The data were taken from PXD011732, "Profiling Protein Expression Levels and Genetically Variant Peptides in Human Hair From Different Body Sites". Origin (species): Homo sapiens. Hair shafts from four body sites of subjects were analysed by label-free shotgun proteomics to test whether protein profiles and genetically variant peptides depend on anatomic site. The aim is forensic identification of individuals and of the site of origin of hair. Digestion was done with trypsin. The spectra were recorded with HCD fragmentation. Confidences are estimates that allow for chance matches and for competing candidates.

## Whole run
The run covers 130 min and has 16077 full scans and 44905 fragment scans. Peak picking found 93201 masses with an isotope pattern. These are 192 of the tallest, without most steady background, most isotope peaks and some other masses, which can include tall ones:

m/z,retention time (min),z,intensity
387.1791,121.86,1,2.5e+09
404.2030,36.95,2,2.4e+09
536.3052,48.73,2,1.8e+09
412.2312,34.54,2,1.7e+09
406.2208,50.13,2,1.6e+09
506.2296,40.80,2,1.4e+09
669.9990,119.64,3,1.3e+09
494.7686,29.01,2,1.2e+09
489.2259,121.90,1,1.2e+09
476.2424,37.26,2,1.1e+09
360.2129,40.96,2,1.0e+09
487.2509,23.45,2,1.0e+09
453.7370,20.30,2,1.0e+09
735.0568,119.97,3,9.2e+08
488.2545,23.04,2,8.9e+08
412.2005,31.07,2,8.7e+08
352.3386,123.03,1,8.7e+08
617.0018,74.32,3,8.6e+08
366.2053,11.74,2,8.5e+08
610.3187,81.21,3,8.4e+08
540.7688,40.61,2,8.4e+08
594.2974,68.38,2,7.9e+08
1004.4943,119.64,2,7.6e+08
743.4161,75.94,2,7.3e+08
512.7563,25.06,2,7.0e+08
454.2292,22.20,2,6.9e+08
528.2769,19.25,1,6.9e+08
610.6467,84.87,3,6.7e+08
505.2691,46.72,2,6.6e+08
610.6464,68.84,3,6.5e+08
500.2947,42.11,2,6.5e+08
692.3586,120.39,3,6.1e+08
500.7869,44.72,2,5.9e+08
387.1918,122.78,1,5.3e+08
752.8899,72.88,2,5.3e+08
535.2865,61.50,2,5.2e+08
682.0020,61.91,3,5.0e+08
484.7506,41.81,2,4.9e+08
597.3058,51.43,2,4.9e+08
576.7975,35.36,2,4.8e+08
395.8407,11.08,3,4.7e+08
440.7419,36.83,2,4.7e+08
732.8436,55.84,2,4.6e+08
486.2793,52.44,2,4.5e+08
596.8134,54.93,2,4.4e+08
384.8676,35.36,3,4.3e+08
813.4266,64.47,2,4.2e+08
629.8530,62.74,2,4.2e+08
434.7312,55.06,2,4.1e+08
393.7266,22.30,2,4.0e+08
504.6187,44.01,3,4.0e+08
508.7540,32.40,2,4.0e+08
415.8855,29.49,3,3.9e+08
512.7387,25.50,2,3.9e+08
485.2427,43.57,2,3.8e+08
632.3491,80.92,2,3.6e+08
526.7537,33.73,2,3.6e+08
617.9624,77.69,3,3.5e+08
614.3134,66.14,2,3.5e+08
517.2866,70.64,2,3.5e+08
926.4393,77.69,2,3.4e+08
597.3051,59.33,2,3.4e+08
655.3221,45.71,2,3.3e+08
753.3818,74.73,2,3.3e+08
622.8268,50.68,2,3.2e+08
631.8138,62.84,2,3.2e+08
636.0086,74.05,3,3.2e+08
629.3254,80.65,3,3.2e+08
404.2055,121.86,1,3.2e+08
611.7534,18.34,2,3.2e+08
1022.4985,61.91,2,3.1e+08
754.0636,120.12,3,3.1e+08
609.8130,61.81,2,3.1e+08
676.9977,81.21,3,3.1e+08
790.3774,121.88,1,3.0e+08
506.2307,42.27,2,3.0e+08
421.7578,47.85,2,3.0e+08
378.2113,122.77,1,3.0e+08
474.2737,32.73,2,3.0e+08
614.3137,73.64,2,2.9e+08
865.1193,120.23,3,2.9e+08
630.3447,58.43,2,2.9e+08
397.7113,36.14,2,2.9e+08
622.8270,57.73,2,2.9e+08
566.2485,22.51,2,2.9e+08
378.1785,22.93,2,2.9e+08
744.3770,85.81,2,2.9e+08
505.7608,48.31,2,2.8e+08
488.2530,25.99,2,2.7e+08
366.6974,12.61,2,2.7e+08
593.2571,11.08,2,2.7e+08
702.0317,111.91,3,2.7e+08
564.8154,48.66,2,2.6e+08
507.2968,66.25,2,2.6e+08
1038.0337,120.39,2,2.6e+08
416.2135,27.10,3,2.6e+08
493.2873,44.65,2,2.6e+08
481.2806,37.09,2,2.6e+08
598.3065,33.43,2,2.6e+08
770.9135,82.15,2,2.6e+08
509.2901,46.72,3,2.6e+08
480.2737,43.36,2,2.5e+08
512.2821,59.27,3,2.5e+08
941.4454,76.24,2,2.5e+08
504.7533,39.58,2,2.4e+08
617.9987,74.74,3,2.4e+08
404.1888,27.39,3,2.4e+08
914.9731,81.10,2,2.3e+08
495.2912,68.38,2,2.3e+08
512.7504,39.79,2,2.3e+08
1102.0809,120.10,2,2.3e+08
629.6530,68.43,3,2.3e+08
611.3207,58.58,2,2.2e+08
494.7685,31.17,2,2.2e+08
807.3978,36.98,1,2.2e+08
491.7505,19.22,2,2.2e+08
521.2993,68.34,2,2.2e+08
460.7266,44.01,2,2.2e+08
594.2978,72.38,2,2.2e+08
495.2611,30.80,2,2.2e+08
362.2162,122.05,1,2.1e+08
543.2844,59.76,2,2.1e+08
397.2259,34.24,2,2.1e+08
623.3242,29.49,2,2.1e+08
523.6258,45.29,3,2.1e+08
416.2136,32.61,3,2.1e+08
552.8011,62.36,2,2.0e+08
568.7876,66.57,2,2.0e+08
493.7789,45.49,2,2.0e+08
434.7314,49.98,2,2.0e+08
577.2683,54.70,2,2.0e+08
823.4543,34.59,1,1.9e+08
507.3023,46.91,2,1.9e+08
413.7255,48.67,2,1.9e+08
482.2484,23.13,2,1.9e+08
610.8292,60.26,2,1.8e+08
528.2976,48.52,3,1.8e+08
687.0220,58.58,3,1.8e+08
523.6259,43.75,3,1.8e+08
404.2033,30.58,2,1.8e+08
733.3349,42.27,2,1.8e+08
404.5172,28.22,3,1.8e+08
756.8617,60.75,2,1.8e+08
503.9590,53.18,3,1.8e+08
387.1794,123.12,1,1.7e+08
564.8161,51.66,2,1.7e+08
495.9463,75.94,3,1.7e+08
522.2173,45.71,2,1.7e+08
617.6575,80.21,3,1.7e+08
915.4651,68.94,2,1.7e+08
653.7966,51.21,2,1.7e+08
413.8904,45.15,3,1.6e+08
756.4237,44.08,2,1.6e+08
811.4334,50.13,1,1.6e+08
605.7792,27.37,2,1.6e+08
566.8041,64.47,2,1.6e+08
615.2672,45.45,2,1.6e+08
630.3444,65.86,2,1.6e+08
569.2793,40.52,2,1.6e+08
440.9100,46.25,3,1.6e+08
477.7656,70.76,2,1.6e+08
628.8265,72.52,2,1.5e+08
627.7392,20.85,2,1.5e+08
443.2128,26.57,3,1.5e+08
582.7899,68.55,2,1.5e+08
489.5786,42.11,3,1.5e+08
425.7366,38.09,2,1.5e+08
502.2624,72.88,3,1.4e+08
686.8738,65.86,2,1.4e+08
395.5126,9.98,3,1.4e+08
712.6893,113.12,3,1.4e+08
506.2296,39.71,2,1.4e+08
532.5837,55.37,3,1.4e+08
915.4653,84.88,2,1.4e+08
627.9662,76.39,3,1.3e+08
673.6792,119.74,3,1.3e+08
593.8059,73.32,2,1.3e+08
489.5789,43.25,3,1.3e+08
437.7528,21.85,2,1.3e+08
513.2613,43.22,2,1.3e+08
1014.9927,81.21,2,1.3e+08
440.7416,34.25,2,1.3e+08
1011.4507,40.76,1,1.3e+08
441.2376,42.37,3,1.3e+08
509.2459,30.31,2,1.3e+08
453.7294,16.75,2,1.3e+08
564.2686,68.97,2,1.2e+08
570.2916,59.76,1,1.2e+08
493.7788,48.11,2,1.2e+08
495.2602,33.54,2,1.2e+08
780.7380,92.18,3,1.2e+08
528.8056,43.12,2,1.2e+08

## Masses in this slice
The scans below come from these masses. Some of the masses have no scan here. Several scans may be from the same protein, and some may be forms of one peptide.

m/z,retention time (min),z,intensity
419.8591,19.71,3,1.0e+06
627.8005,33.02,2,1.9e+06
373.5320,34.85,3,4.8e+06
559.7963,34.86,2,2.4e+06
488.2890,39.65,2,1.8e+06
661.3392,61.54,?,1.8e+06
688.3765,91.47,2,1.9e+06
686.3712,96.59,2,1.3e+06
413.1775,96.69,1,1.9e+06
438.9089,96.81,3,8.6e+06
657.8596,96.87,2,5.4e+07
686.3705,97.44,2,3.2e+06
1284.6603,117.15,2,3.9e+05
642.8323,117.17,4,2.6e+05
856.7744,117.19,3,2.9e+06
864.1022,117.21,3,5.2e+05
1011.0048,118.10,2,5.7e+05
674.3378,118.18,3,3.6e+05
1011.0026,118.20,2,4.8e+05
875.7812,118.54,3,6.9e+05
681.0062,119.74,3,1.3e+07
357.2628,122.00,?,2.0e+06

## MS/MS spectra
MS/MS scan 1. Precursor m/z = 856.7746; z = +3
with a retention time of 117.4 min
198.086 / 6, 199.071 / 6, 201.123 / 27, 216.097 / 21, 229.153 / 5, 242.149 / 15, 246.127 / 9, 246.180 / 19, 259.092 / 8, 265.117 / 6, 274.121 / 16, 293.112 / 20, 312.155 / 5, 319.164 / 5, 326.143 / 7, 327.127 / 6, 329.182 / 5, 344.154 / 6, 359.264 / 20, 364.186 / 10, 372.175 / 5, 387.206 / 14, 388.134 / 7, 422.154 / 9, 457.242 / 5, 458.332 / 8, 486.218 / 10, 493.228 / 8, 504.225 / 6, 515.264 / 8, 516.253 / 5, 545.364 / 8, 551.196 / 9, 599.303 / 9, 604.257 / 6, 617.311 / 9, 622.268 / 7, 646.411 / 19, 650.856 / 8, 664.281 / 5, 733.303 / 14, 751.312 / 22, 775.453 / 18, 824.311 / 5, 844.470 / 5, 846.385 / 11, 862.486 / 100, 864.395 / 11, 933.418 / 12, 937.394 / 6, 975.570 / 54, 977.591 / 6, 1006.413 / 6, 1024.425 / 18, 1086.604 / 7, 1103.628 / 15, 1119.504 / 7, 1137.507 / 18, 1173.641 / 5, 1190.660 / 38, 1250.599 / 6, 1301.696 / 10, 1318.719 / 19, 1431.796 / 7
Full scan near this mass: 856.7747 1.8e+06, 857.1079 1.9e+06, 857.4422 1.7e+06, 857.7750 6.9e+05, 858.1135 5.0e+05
Fragment ions:
ion	m/z
y2 +VK	246.180
y3 +I	359.264
y4 +V	458.332
y5 +S	545.364
y6 +T	646.411
y7 +E	775.453
y8 +S	862.486
y9 +I	975.570
y10 +Q	1103.628
y11 +S	1190.660
y12 +Q	1318.719
y13 +L	1431.796
b2 +SL	201.123
b3 +Y	364.186
b4 +E	493.228
b5 +E	622.268
b6 +E	751.312
b7 +I	864.395
b8 +C(+57.02)	1024.425
b9 +L	1137.507
b10 +L	1250.599
y2-NH3	229.153
y8-H2O	844.470
y10-NH3	1086.604
y11-NH3	1173.641
y12-NH3	1301.696
y12-H2O++	650.856
b5-H2O	604.257
b6-H2O	733.303
b7-H2O	846.385
b8-H2O	1006.413
b9-H2O	1119.504
internal-QS-H2O	198.086
internal-QS	216.097
internal-LQ	242.149
internal-IC(+57.02)-CO	246.127
internal-EE	259.092
internal-YE-CO	265.117
internal-IC(+57.02)	274.121
internal-YE	293.112
internal-QSQ-H2O	326.143
internal-LQS	329.182
internal-QSQ	344.154
internal-EEI	372.175
internal-IC(+57.02)L	387.206
internal-EEE	388.134
internal-YEE	422.154
internal-LQSQ	457.242
internal-C(+57.02)LLQ	515.264
internal-YEEE	551.196
Rank 1: SLYEEEIC(+57.02)LLQSQISETSVIVK, probability 0.99

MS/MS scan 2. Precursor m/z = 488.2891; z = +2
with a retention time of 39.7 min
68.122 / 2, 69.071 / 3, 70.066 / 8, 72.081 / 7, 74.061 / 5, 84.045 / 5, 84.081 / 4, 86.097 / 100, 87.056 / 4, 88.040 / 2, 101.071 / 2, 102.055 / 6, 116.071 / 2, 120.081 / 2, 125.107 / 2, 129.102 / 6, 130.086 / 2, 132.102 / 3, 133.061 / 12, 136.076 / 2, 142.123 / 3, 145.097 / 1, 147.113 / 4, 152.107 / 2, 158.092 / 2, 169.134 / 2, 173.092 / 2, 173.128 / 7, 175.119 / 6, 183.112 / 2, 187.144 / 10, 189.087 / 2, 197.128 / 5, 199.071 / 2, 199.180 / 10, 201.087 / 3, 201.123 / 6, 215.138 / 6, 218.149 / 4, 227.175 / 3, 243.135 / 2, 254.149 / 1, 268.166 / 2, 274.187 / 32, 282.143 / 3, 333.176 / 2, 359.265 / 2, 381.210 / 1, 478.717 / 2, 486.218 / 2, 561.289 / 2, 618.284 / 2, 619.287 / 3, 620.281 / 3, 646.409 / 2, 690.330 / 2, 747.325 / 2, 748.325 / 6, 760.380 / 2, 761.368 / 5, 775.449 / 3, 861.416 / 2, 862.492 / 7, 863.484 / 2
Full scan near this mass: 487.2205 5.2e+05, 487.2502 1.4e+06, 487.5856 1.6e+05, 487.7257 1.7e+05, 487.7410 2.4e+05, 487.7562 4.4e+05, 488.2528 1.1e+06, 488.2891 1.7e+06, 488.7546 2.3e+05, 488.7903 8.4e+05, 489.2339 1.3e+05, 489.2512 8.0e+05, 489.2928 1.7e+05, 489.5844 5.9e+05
Compared with scan 1, this peptide measures about 1592.74 Da lighter. Shared peaks include scan 1's y3, y6, y7 and y8.
Fragment ions:
ion	m/z
y1 +K	147.113
y3 +IV	359.265
y6 +TSV	646.409
y7 +E	775.449
y8 +S	862.492
b2 +IS	201.123
y1-H2O	129.102
y1-NH3	130.086
b2-H2O	183.112
a2	173.128
internal-TS	189.087
imm(V)	72.081
imm(T)	74.061
imm(E-H2O)	84.045
imm(K-NH3)	84.081
imm(L/I)	86.097
imm(E)	102.055
Rank 1: ISETSVIVK, probability 0.70

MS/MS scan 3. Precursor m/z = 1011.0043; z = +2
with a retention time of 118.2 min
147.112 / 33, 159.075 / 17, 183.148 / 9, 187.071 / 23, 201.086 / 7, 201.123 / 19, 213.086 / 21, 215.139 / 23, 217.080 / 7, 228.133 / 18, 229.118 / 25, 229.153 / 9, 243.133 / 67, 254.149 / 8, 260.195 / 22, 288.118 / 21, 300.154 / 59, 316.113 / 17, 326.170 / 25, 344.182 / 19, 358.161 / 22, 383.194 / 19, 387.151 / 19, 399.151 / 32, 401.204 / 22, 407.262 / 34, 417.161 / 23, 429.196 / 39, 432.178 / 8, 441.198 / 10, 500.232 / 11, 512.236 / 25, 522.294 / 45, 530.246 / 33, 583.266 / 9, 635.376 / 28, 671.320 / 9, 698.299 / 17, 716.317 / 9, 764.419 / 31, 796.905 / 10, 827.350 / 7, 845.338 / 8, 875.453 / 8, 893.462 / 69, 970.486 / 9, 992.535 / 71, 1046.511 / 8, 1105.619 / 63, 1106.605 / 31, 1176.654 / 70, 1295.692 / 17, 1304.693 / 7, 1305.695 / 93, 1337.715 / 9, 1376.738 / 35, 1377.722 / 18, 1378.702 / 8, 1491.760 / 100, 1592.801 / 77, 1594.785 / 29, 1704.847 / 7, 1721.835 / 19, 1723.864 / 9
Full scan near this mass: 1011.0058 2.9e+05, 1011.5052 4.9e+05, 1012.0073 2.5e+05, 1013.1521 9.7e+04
Fragment ions:
ion	m/z
y1 +K	147.112
y2 +L	260.195
y3 +F	407.262
y4 +D	522.294
y5 +I	635.376
y6 +E	764.419
y7 +Q(+0.98)	893.462
y8 +V	992.535
y9 +L	1105.619
y10 +A	1176.654
y11 +E	1305.695
y12 +A	1376.738
y13 +N(+0.98)	1491.760
y14 +T	1592.801
y14++	796.905
y15 +E	1721.835
b2 +AD	187.071
b3 +L	300.154
b4 +E	429.196
b5 +T	530.246
b7 +N(+0.98)A	716.317
b8 +E	845.338
y7-H2O	875.453
y15-NH3	1704.847
b5-H2O	512.236
b7-H2O	698.299
b8-H2O	827.350
a2	159.075
a4	401.204
internal-AE	201.086
internal-DL-CO	201.123
internal-LE-CO	215.139
internal-TN(+0.98)	217.080
internal-DL	229.118
internal-LE	243.133
internal-TN(+0.98)A	288.118
internal-N(+0.98)AE	316.113
internal-LET-H2O	326.170
internal-LET	344.182
internal-DLE	358.161
internal-N(+0.98)AEA	387.151
internal-ETN(+0.98)A	417.161
Rank 1: ADLETN(+0.98)AEALVQ(+0.98)EIDFLK, probability 0.98

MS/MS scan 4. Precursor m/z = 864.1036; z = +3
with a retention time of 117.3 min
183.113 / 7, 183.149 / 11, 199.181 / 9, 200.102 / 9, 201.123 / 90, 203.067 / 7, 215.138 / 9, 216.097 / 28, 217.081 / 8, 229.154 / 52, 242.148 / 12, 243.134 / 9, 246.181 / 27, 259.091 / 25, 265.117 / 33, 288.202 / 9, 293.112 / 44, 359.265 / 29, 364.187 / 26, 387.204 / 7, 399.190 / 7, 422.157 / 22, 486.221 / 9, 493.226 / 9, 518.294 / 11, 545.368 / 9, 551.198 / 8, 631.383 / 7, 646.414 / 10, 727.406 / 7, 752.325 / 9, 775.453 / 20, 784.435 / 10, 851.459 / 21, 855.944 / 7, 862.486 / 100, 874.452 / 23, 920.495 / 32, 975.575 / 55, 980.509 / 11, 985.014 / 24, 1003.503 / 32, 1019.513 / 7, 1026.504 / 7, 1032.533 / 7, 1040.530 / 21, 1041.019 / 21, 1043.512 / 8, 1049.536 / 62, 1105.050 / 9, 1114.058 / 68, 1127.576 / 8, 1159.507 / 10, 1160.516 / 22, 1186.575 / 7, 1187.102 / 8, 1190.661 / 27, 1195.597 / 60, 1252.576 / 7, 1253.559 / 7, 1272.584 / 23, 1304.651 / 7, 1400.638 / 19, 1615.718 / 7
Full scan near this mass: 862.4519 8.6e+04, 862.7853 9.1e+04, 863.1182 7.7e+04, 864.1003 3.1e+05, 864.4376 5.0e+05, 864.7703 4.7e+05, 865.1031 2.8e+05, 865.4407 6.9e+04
Compared with scan 1, the neutral mass is about 21.99 Da heavier. The peaks in common include that scan's y2, y3, y5, y6, y7, y8, y9 and y11. Moved by the same mass: scan 1's b9 to 1159.507, b10 to 1272.584.
Fragment ions:
ion	m/z
y2 +VK	246.181
y3 +I	359.265
y5 +SV	545.368
y6 +T	646.414
y7 +E	775.453
y8 +S	862.486
y9 +I	975.575
y11 +SQ	1190.661
y17++	985.014
y18++ +E	1049.536
y19++ +E	1114.058
y20++ +Y	1195.597
b2 +SL	201.123
b3 +Y	364.187
b4 +E	493.226
b9	1159.507
b10 +L	1272.584
b11 +Q	1400.638
b13 +SQ	1615.718
y2-NH3	229.154
y18-H2O++	1040.530
y18-NH3++	1041.019
y19-H2O++	1105.050
y20-H2O++	1186.575
b2-H2O	183.113
internal-QS	216.097
internal-SE	217.081
internal-LQ	242.148
internal-EE	259.091
internal-E(+21.98)I	265.117
internal-YE	293.112
internal-IC(+57.02)L	387.204
internal-YEE	422.157
Rank 1: SLYEEEIC(+57.02)LLQSQISETSVIVK with a sodium ion in place of a proton (+21.982 Da); the site is not settled, probability 0.90

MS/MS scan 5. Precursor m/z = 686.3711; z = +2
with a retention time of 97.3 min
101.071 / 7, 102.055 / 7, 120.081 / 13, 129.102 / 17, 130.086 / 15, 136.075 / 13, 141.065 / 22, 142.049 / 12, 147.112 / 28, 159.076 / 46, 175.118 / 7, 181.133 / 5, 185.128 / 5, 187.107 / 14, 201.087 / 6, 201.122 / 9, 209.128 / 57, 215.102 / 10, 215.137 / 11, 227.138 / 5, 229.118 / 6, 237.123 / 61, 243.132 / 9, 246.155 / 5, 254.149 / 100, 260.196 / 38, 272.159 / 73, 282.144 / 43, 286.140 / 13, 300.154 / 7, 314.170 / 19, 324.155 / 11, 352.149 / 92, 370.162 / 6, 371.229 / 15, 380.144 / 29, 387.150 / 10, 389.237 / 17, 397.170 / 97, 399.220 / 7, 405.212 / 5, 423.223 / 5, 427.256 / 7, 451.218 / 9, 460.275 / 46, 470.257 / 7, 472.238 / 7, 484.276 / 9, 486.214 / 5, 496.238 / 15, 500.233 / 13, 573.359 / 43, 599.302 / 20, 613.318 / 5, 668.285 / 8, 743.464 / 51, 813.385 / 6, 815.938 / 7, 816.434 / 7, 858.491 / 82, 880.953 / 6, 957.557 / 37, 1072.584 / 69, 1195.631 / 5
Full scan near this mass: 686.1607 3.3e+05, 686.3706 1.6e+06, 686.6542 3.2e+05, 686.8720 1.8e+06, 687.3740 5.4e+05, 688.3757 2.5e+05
Fragment ions:
ion	m/z
y1 +K	147.112
y2 +I	260.196
y3 +E	389.237
y4 +A	460.275
y5 +I	573.359
y7 +GI	743.464
y8 +D	858.491
y9 +V	957.557
y10 +D	1072.584
b2 +E(+57.02)L	300.154
y1-H2O	129.102
y1-NH3	130.086
y3-H2O	371.229
b2-H2O	282.144
b3-H2O	397.170
b4-H2O	496.238
b6-H2O	668.285
a1	159.076
a2	272.159
internal-IA	185.128
internal-DV-CO	187.107
internal-AE	201.087
internal-LD-CO	201.122
internal-DV	215.102
internal-EI-CO	215.137
internal-LD	229.118
internal-EI	243.132
internal-DGI	286.140
internal-IAE	314.170
internal-DVDG	387.150
internal-DGII	399.220
internal-IIAE	427.256
imm(E)	102.055
Rank 1: E(+57.02)LDVDGIIAEIK, probability 0.60

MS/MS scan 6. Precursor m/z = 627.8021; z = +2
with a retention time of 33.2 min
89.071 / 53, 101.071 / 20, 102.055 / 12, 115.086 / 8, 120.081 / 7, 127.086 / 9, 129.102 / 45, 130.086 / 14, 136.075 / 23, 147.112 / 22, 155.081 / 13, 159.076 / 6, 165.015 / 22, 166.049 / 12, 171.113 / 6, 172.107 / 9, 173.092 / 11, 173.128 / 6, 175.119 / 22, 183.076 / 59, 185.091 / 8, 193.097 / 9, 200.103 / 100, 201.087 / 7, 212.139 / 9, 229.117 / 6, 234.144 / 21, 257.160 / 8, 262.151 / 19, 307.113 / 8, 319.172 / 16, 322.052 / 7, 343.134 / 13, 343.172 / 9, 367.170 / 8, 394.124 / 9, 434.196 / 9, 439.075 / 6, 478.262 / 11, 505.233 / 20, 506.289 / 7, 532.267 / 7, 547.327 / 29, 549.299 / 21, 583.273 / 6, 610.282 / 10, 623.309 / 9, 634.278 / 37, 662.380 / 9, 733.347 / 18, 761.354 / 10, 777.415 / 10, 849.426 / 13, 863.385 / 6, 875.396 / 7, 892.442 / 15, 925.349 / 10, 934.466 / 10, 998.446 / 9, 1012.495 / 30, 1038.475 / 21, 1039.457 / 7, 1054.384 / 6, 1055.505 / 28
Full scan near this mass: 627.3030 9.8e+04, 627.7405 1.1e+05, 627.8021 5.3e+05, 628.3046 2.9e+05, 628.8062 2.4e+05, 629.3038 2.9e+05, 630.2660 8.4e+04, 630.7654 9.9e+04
Fragment ions:
ion	m/z
y1 +K	147.112
y2 +S	234.144
y4 +SR(+0.98)	478.262
y5 +A	549.299
y6 +I	662.380
y7 +D	777.415
y8 +D	892.442
y9 +Y	1055.505
b2 +AQ	200.103
y1-H2O	129.102
y1-NH3	130.086
y5-NH3	532.267
y9-NH3	1038.475
y10-H2O++	583.273
b2-NH3	183.076
a2	172.107
internal-YDD	394.124
imm(Q)	101.071
imm(Y)	136.075
Rank 1: AQYDDIASR(+0.98)SK, probability 0.90

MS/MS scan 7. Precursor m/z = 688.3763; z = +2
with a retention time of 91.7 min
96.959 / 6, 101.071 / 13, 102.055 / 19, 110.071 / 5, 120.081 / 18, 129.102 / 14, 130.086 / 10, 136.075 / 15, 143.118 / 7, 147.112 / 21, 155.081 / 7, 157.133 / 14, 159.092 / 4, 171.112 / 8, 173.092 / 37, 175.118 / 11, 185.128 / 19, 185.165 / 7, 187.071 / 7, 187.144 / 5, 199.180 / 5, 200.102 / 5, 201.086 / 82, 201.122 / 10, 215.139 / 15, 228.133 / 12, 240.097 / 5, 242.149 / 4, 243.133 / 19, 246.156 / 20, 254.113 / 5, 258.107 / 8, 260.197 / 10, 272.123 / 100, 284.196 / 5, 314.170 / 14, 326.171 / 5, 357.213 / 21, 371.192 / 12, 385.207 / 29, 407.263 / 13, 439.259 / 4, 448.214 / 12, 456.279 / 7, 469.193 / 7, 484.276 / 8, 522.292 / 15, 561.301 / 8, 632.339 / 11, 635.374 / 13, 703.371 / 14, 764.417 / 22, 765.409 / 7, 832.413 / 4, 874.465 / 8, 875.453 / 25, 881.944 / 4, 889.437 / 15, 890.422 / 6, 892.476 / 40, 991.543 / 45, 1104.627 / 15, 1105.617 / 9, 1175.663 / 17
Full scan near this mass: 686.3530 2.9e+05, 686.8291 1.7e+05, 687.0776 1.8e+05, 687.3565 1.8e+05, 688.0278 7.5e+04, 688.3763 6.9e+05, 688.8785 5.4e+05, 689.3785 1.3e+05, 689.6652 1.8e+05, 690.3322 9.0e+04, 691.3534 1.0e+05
Against scan 3, the neutral mass is about 645.26 Da lighter. Recurring here: scan 3's y1, y2, y3, y4, y5 and y6.
Fragment ions:
ion	m/z
y1 +K	147.112
y2 +L	260.197
y3 +F	407.263
y4 +D	522.292
y5 +I	635.374
y6 +E	764.417
y7 +Q	892.476
y8 +V	991.543
y9 +L	1104.627
y10 +A	1175.663
b2 +AE	201.086
b3 +A	272.123
b4 +L	385.207
b5 +V	484.276
y1-H2O	129.102
y1-NH3	130.086
y7-H2O	874.465
y7-NH3	875.453
b3-H2O	254.113
a2	173.092
a4	357.213
a5	456.279
internal-AL-CO	157.133
internal-AL	185.128
internal-EI-CO	215.139
internal-VQ	228.133
internal-QE-H2O	240.097
internal-EI	243.133
internal-QE	258.107
internal-ALV	284.196
internal-EAL	314.170
internal-QEI	371.192
imm(Q)	101.071
imm(E)	102.055
imm(F)	120.081
Rank 1: AEALVQEIDFLK, probability 0.99

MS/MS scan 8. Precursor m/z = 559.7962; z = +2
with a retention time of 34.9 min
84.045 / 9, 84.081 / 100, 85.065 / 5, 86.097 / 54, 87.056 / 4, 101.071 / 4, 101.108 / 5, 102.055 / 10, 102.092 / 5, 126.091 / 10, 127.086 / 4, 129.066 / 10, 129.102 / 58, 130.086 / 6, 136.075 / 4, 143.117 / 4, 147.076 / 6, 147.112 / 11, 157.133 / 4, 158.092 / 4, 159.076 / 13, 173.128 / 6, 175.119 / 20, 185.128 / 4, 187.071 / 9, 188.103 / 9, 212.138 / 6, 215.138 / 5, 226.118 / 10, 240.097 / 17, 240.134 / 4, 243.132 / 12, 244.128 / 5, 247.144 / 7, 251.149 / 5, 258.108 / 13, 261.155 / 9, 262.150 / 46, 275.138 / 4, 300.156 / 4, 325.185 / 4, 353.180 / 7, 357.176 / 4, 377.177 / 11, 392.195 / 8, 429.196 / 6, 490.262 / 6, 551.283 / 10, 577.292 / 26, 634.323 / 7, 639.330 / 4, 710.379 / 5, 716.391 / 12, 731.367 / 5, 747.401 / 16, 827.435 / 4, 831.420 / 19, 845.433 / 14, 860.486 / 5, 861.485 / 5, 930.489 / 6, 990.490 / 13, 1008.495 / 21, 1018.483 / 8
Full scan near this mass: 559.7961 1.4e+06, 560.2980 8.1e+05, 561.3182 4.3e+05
Fragment ions:
ion	m/z
y1 +K	147.112
y2 +N	261.155
y3 +M	392.195
y5 +LE	634.323
y6 +I	747.401
y8 +NE	990.490
y1-H2O	129.102
y1-NH3	130.086
y2-NH3	244.128
b2-NH3	226.118
a1	101.108
p-NH3++	551.283
internal-NEI	357.176
imm(E-H2O)	84.045
imm(K-NH3)	84.081
imm(L/I)	86.097
imm(N)	87.056
imm(E)	102.055
Rank 1: KNEILEMNK, probability 0.99

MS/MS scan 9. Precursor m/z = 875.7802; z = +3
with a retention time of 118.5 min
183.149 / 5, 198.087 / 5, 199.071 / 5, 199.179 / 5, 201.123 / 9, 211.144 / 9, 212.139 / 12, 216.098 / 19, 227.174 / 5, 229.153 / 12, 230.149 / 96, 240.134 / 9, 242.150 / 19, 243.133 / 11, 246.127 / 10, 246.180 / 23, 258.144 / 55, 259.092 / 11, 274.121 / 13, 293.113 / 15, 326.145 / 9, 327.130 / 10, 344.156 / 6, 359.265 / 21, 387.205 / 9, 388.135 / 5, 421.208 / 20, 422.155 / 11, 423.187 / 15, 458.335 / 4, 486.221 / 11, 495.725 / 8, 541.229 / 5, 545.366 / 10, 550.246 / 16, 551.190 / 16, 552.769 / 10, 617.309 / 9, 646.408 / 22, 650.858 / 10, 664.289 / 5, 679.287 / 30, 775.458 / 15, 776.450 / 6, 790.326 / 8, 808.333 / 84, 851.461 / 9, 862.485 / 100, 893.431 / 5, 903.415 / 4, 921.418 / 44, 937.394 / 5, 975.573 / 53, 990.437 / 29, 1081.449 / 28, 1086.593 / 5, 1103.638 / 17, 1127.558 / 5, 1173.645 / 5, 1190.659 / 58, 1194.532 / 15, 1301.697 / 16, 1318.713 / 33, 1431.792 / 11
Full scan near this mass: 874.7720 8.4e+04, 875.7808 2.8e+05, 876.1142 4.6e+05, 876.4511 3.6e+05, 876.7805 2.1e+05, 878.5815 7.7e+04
Relative to scan 1, the neutral mass is about 57.02 Da heavier. Shared peaks include that scan's y6, y7, y8, y9, y10, y11, y12 and y13. Shifted by that mass: scan 1's b2 to 258.144, b3 to 421.208, b4 to 550.246, b5 to 679.287, b6 to 808.333.
Fragment ions:
ion	m/z
y2 +VK	246.180
y3 +I	359.265
y4 +V	458.335
y5 +S	545.366
y6 +T	646.408
y7 +E	775.458
y8 +S	862.485
y9 +I	975.573
y10 +Q	1103.638
y11 +S	1190.659
y12 +Q	1318.713
y13 +L	1431.792
b2 +(+57.02)-SL	258.144
b3 +Y	421.208
b4 +E	550.246
b5 +E	679.287
b6 +E	808.333
b7 +I	921.418
b8 +C(+57.02)	1081.449
b9 +L	1194.532
y2-NH3	229.153
y10-NH3	1086.593
y11-NH3	1173.645
y12-NH3	1301.697
y12-H2O++	650.858
b2-H2O	240.134
b6-H2O	790.326
b7-H2O	903.415
a2	230.149
internal-QS-H2O	198.087
internal-LL-CO	199.179
internal-IS	201.123
internal-QS	216.098
internal-LL	227.174
internal-LQ	242.150
internal-EI	243.133
internal-IC(+57.02)-CO	246.127
internal-EE	259.092
internal-IC(+57.02)	274.121
internal-YE	293.113
internal-QSQ-H2O	326.145
internal-QSQ	344.156
internal-IC(+57.02)L	387.205
internal-EEE	388.135
internal-YEE	422.155
Rank 1: (+57.02)-SLYEEEIC(+57.02)LLQSQISETSVIVK, probability 0.75

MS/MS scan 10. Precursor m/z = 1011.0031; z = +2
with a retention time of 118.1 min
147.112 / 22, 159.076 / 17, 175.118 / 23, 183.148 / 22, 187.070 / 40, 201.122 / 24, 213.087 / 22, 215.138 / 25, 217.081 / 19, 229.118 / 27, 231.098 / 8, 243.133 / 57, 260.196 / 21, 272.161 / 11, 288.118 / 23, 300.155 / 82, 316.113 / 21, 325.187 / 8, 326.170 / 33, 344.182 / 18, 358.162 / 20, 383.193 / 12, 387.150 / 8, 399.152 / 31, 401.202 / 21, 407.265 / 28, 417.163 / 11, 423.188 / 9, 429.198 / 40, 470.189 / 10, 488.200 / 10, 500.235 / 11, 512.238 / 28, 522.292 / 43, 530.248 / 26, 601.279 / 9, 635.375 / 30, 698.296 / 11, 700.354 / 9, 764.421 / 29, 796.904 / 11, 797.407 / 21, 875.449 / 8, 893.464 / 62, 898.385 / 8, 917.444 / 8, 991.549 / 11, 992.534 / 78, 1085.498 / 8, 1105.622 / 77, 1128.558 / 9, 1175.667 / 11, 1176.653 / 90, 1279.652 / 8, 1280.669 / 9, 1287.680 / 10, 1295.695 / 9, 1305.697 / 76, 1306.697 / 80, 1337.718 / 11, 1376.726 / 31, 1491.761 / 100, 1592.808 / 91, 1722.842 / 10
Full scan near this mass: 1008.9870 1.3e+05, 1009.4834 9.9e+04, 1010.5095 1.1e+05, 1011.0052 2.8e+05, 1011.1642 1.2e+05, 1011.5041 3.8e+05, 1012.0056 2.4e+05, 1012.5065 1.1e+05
Same precursor as scan 3 and at about the same time. Recurring here: scan 3's y8, y9, y10, y11, y12, y13, y14 and y14++.
Fragment ions:
ion	m/z
y1 +K	147.112
y2 +L	260.196
y3 +F	407.265
y4 +D	522.292
y5 +I	635.375
y6 +E	764.421
y7 +Q(+0.98)	893.464
y8 +V	992.534
y9 +L	1105.622
y10 +A	1176.653
y11 +E	1305.697
y12 +A	1376.726
y13 +N(+0.98)	1491.761
y14 +T	1592.808
y14++	796.904
b2 +AD	187.070
b3 +L	300.155
b4 +E	429.198
b5 +T	530.248
b11	1128.558
y7-H2O	875.449
y11-H2O	1287.680
b5-H2O	512.238
b7-H2O	698.296
b9-H2O	898.385
a2	159.076
a3	272.161
a4	401.202
internal-DL-CO	201.122
internal-ET-H2O	213.087
internal-LE-CO	215.138
internal-TN(+0.98)	217.081
internal-DL	229.118
internal-ET	231.098
internal-LE	243.133
internal-TN(+0.98)A	288.118
internal-N(+0.98)AE	316.113
internal-LET-H2O	326.170
internal-LET	344.182
internal-DLE	358.162
internal-N(+0.98)AEA	387.150
internal-ETN(+0.98)A	417.163
y11 M+1	1306.697
Rank 1: ADLETN(+0.98)AEALVQ(+0.98)EIDFLK, probability 0.99

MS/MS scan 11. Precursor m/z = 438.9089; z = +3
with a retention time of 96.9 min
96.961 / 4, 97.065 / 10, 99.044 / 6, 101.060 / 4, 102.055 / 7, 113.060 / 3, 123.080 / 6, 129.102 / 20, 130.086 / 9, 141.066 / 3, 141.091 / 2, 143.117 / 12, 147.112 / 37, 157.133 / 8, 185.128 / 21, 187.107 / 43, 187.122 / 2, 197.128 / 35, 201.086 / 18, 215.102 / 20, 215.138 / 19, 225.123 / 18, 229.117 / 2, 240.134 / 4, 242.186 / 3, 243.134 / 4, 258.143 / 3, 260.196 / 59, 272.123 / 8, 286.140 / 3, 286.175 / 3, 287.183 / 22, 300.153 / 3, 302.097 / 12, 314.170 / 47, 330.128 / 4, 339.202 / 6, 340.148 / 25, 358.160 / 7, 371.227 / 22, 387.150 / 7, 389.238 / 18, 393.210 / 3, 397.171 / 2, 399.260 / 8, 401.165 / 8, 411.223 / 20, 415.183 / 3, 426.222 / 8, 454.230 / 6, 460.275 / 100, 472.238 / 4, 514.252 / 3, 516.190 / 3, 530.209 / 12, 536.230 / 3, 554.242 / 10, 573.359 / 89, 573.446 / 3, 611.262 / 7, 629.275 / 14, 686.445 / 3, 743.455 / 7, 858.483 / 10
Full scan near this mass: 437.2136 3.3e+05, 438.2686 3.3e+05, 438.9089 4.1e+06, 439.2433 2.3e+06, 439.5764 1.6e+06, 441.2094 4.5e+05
Fragment ions:
ion	m/z
y1 +K	147.112
y2 +I	260.196
y3 +E	389.238
y4 +A	460.275
y5 +I	573.359
y5++	287.183
y6 +I	686.445
y8 +DG	858.483
b2 +EL	243.134
b3 +D	358.160
b6 +VDG	629.275
y1-H2O	129.102
y1-NH3	130.086
y2-H2O	242.186
y3-H2O	371.227
b2-H2O	225.123
b3-H2O	340.148
b5-H2O	554.242
b6-H2O	611.262
a1	102.055
a2	215.138
internal-IA-CO	157.133
internal-IA	185.128
internal-DV-CO	187.107
internal-AE	201.086
internal-DV	215.102
internal-LD	229.117
internal-VDG	272.123
internal-DGI	286.140
internal-IAE	314.170
internal-DVD	330.128
internal-DVDG	387.150
Rank 1: ELDVDGIIAEIK, probability 0.99

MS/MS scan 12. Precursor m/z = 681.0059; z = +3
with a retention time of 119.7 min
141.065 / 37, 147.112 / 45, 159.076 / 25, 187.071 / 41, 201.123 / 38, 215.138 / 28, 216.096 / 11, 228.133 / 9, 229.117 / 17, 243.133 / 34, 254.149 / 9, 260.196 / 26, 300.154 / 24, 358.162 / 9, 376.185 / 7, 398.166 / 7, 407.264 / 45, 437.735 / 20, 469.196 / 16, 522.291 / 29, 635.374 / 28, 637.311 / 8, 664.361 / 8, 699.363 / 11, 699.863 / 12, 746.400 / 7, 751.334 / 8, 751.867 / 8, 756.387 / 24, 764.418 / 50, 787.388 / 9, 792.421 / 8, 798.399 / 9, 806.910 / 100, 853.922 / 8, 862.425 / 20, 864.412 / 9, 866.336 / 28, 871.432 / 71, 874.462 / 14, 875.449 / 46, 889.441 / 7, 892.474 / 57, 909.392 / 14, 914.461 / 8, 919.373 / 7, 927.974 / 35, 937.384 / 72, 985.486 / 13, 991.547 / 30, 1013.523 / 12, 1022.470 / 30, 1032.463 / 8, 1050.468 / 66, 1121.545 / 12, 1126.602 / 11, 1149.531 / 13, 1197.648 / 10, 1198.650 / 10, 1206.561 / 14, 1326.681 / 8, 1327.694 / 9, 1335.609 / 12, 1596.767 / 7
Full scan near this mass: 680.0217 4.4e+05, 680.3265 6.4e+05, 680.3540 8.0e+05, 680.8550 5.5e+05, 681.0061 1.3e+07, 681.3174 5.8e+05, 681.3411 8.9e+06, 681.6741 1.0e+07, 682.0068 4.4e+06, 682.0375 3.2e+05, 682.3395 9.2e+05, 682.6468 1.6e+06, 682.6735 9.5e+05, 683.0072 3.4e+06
Relative to scan 3, this peptide measures about 20.00 Da heavier. Recurring here: scan 3's b2, b3, y1, y2, y3, y4, y5 and y6. Moved by the same mass, divided by the ion's charge: scan 3's y14++ to 806.910.
Fragment ions:
ion	m/z
y1 +K	147.112
y2 +L	260.196
y3 +F	407.264
y4 +D	522.291
y5 +I	635.374
y6 +E	764.418
y7 +Q	892.474
y8 +V	991.547
y11 +E(+21.98)AL	1326.681
y12++ +A	699.363
y13++ +N	756.387
y14++ +T	806.910
y15++ +E	871.432
y16++ +L	927.974
y17++ +D	985.486
b2 +AD	187.071
b3 +L	300.154
b9	937.384
b10 +L	1050.468
b11 +V	1149.531
y6-H2O	746.400
y7-H2O	874.462
y7-NH3	875.449
y7-H2O++	437.735
y14-NH3++	798.399
y15-H2O++	862.425
b9-H2O	919.373
b10-H2O	1032.463
a2	159.076
a9	909.392
a10	1022.470
a11	1121.545
internal-DL-CO	201.123
internal-LE-CO	215.138
internal-TN	216.096
internal-VQ	228.133
internal-DL	229.117
internal-LE	243.133
internal-DLE	358.162
internal-IDF	376.185
y12++ M+1	699.863
y11 M+1	1327.694
Rank 1: ADLETNAEALVQEIDFLK and a sodium ion in place of a proton (+21.982 Da), position not fixed by the fragments, probability 0.90

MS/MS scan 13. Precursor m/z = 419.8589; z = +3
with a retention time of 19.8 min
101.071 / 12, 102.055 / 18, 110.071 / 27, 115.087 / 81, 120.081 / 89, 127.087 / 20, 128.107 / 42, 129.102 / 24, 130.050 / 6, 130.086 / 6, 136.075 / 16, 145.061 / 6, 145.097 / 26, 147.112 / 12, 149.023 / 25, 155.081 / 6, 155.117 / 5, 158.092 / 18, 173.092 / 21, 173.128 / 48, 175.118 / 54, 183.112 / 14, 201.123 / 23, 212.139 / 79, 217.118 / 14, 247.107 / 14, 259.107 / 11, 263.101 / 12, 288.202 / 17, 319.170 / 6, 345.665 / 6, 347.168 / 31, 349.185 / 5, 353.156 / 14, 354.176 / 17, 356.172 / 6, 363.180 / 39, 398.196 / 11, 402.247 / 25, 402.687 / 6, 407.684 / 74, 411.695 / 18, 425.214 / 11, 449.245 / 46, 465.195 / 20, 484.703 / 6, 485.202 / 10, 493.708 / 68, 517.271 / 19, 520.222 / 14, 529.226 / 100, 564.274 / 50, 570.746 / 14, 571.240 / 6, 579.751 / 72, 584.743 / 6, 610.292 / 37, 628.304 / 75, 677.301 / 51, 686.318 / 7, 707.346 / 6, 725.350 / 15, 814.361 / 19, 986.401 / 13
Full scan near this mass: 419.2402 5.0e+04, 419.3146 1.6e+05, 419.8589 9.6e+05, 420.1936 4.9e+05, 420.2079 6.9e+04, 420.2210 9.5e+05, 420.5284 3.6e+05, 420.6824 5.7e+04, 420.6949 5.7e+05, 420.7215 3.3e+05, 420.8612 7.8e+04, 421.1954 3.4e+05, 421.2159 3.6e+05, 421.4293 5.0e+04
Fragment ions:
ion	m/z
y1 +R	175.118
y2 +L	288.202
y3 +N	402.247
y4 +D	517.271
y5 +C(+57.02)	677.301
y6 +H	814.361
y6++	407.684
y7++ +N(+0.98)	465.195
y8 +G	986.401
y8++	493.708
y9++ +A	529.226
y9+++	353.156
y10++ +T	579.751
b2 +VT	201.123
y1-NH3	158.092
y8-H2O++	484.703
y9-H2O++	520.222
y10-H2O++	570.746
y10-NH3++	571.240
b2-H2O	183.112
a2	173.128
internal-TA-CO	145.097
internal-TA-H2O	155.081
internal-TA	173.092
imm(H)	110.071
Rank 1: VTAGN(+0.98)HC(+57.02)DNLR, probability 0.99

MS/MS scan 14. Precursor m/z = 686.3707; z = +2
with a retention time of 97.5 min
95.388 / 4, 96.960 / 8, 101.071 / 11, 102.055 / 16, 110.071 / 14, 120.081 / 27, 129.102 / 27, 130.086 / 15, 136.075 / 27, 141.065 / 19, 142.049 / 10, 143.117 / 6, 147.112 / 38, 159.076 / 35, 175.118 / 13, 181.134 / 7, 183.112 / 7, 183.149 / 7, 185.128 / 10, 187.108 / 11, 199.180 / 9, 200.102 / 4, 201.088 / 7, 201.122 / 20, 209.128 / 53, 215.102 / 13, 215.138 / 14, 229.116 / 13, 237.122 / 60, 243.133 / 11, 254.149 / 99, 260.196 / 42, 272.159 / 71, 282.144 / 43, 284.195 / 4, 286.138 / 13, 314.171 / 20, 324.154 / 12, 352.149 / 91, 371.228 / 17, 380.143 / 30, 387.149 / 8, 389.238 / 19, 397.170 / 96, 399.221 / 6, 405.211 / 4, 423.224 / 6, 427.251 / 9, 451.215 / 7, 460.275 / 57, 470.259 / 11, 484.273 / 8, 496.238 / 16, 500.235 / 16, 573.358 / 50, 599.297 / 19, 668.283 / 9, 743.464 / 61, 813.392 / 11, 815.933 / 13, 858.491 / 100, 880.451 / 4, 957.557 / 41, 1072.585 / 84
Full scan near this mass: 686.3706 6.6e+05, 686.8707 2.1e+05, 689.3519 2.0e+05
Compared with scan 11, the neutral mass is about 57.02 Da heavier. Recurring here: that scan's y1, y2, y3, y4, y5 and y8. Shifted by that mass: that scan's y6 to 743.464 (y7 here).
Fragment ions:
ion	m/z
y1 +K	147.112
y2 +I	260.196
y3 +E	389.238
y4 +A	460.275
y5 +I	573.358
y7 +GI	743.464
y8 +D	858.491
y9 +V	957.557
y10 +D	1072.585
y1-H2O	129.102
y1-NH3	130.086
y3-H2O	371.228
b2-H2O	282.144
b3-H2O	397.170
b4-H2O	496.238
b6-H2O	668.283
a1	159.076
a2	272.159
internal-IA	185.128
internal-DV-CO	187.108
internal-AE	201.088
internal-LD-CO	201.122
internal-DV	215.102
internal-EI-CO	215.138
internal-LD	229.116
internal-EI	243.133
internal-GII	284.195
internal-DGI	286.138
internal-IAE	314.171
internal-DVDG	387.149
internal-DGII	399.221
internal-IIAE	427.251
imm(E)	102.055
Rank 1: E(+57.02)LDVDGIIAEIK, probability 0.60

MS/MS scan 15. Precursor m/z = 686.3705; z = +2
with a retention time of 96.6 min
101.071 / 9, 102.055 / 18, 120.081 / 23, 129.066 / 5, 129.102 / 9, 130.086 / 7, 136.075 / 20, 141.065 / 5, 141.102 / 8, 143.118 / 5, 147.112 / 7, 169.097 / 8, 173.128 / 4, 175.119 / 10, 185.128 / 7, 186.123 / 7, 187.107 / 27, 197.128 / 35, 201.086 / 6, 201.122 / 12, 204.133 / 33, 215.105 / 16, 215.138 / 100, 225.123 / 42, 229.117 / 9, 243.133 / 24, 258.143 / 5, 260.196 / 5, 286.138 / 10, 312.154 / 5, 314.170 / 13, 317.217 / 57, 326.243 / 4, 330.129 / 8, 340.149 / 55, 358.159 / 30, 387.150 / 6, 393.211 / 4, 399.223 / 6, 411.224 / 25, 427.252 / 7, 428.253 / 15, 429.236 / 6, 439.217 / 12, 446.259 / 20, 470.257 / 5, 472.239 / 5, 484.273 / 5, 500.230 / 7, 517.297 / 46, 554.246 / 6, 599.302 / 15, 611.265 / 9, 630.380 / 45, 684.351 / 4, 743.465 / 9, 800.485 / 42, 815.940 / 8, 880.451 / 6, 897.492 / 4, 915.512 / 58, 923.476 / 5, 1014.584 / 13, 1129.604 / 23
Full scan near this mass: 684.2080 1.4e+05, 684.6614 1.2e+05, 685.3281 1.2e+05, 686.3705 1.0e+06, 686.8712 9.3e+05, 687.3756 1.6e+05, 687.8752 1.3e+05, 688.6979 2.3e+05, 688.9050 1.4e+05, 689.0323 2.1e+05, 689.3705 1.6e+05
Compared with scan 11, this peptide measures about 57.02 Da heavier. Recurring here: scan 11's b2 and b3. Moved by the same mass: that scan's y1 to 204.133, y2 to 317.217, y3 to 446.259, y4 to 517.297, y5 to 630.380.
Fragment ions:
ion	m/z
y1 +K(+57.02)	204.133
y2 +I	317.217
y3 +E	446.259
y4 +A	517.297
y5 +I	630.380
y6 +I	743.465
y7 +G	800.485
y8 +D	915.512
y9 +V	1014.584
y10 +D	1129.604
b2 +EL	243.133
b3 +D	358.159
y1-H2O	186.123
y1-NH3	187.107
y3-H2O	428.253
y3-NH3	429.236
b2-H2O	225.123
b3-H2O	340.149
b4-H2O	439.217
b5-H2O	554.246
b6-H2O	611.265
a1	102.055
a2	215.138
internal-IA	185.128
internal-AE	201.086
internal-LD-CO	201.122
internal-LD	229.117
internal-DGI	286.138
internal-IAE	314.170
internal-DVD	330.129
internal-DVDG	387.150
internal-DGII	399.223
internal-IIAE	427.252
Rank 1: ELDVDGIIAEIK(+57.02), probability 0.60; ELDVDGIIAE(+57.02)IK, probability 0.15
Localization is not certain.

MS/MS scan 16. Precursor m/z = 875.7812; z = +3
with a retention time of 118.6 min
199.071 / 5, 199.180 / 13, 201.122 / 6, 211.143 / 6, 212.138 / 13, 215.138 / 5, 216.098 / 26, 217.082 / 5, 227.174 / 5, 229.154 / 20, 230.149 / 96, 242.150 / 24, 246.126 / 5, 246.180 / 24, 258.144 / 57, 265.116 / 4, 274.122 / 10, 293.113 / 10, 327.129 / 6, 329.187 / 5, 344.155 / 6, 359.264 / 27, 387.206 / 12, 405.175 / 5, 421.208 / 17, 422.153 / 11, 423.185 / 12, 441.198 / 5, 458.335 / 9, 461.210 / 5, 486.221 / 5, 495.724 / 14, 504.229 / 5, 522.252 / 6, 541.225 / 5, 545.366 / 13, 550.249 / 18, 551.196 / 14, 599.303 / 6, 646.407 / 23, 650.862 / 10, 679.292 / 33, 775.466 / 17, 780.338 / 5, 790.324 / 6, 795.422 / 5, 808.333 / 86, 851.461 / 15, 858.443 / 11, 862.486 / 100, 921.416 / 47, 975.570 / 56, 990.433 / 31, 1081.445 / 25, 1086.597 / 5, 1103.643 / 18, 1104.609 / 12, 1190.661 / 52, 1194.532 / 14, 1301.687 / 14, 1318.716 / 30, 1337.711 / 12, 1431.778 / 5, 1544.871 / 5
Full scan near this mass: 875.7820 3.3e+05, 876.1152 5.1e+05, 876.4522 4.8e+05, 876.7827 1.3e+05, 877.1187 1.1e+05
Compared with scan 1, the neutral mass is about 57.02 Da heavier. The peaks in common include scan 1's y3, y4, y5, y6, y8, y9, y11 and y12. Shifted by that mass: that scan's b2 to 258.144, b3 to 421.208, b4 to 550.249, b5 to 679.292, b6 to 808.333.
Fragment ions:
ion	m/z
y2 +VK	246.180
y3 +I	359.264
y4 +V	458.335
y5 +S	545.366
y6 +T	646.407
y8 +SE	862.486
y9 +I	975.570
y11 +SQ	1190.661
y12 +Q	1318.716
y14 +LL	1544.871
b2 +(+57.02)-SL	258.144
b3 +Y	421.208
b4 +E	550.249
b5 +E	679.292
b6 +E	808.333
b7 +I	921.416
b8 +C(+57.02)	1081.445
b9 +L	1194.532
y2-NH3	229.154
y10-NH3	1086.597
y12-NH3	1301.687
y12-H2O++	650.862
b6-H2O	790.324
a2	230.149
a4	522.252
a6	780.338
internal-SE-H2O	199.071
internal-LL-CO	199.180
internal-IS	201.122
internal-QS	216.098
internal-SE	217.082
internal-LL	227.174
internal-LQ	242.150
internal-IC(+57.02)-CO	246.126
internal-YE-CO	265.116
internal-IC(+57.02)	274.122
internal-YE	293.113
internal-QSQ	344.155
internal-IC(+57.02)L	387.206
internal-YEE	422.153
internal-YEEE	551.196
Rank 1: (+57.02)-SLYEEEIC(+57.02)LLQSQISETSVIVK, probability 0.70

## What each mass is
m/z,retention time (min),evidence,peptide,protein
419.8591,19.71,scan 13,VTAGN(+0.98)HC(+57.02)DNLR,KRT82 (or a close relative)
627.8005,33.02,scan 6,AQYDDIASR(+0.98)SK,KRT82 (or a close relative)
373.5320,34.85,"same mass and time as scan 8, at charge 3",KNEILEMNK,KRT82 (or a close relative)
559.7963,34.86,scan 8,KNEILEMNK,KRT82 (or a close relative)
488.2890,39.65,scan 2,ISETSVIVK (uncertain),"KRT82 (or a close relative), if the peptide is right"
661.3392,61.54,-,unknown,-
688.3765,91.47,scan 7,AEALVQEIDFLK,KRT82 (or a close relative)
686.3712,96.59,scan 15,ELDVDGIIAEIK(+57.02) (uncertain),"KRT82 (or a close relative), if the peptide is right"
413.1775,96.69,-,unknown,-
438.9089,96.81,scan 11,ELDVDGIIAEIK,KRT82 (or a close relative)
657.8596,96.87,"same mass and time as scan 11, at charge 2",ELDVDGIIAEIK,KRT82 (or a close relative)
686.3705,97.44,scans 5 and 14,E(+57.02)LDVDGIIAEIK (uncertain),"KRT82 (or a close relative), if the peptide is right"
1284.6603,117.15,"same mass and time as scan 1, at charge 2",SLYEEEIC(+57.02)LLQSQISETSVIVK,KRT82 (or a close relative)
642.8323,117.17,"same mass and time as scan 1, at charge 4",SLYEEEIC(+57.02)LLQSQISETSVIVK,KRT82 (or a close relative)
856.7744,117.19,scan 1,SLYEEEIC(+57.02)LLQSQISETSVIVK,KRT82 (or a close relative)
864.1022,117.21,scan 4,"SLYEEEIC(+57.02)LLQSQISETSVIVK plus a sodium ion in place of a proton (+21.982 Da), site not determined",KRT82 (or a close relative)
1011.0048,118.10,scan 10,ADLETN(+0.98)AEALVQ(+0.98)EIDFLK,KRT82 (or a close relative)
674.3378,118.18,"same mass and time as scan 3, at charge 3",ADLETN(+0.98)AEALVQ(+0.98)EIDFLK,KRT82 (or a close relative)
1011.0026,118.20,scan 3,ADLETN(+0.98)AEALVQ(+0.98)EIDFLK,KRT82 (or a close relative)
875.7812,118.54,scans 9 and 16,(+57.02)-SLYEEEIC(+57.02)LLQSQISETSVIVK (uncertain),"KRT82 (or a close relative), if the peptide is right"
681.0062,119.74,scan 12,ADLETNAEALVQEIDFLK with a sodium ion in place of a proton (+21.982 Da) (unlocalised),KRT82 (or a close relative)
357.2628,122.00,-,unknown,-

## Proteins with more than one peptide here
- Scans 1, 3, 4, 6, 7, 8, 10, 11, 12 and 13: 7 peptides of Keratin, type II cuticular Hb2 (KRT82, Q9NSB4). These scans cover residues 237-276, 282-304, 320-330 and 333-341 of its 513 residues. Scans 2, 5, 9, 14, 15 and 16 may belong here too.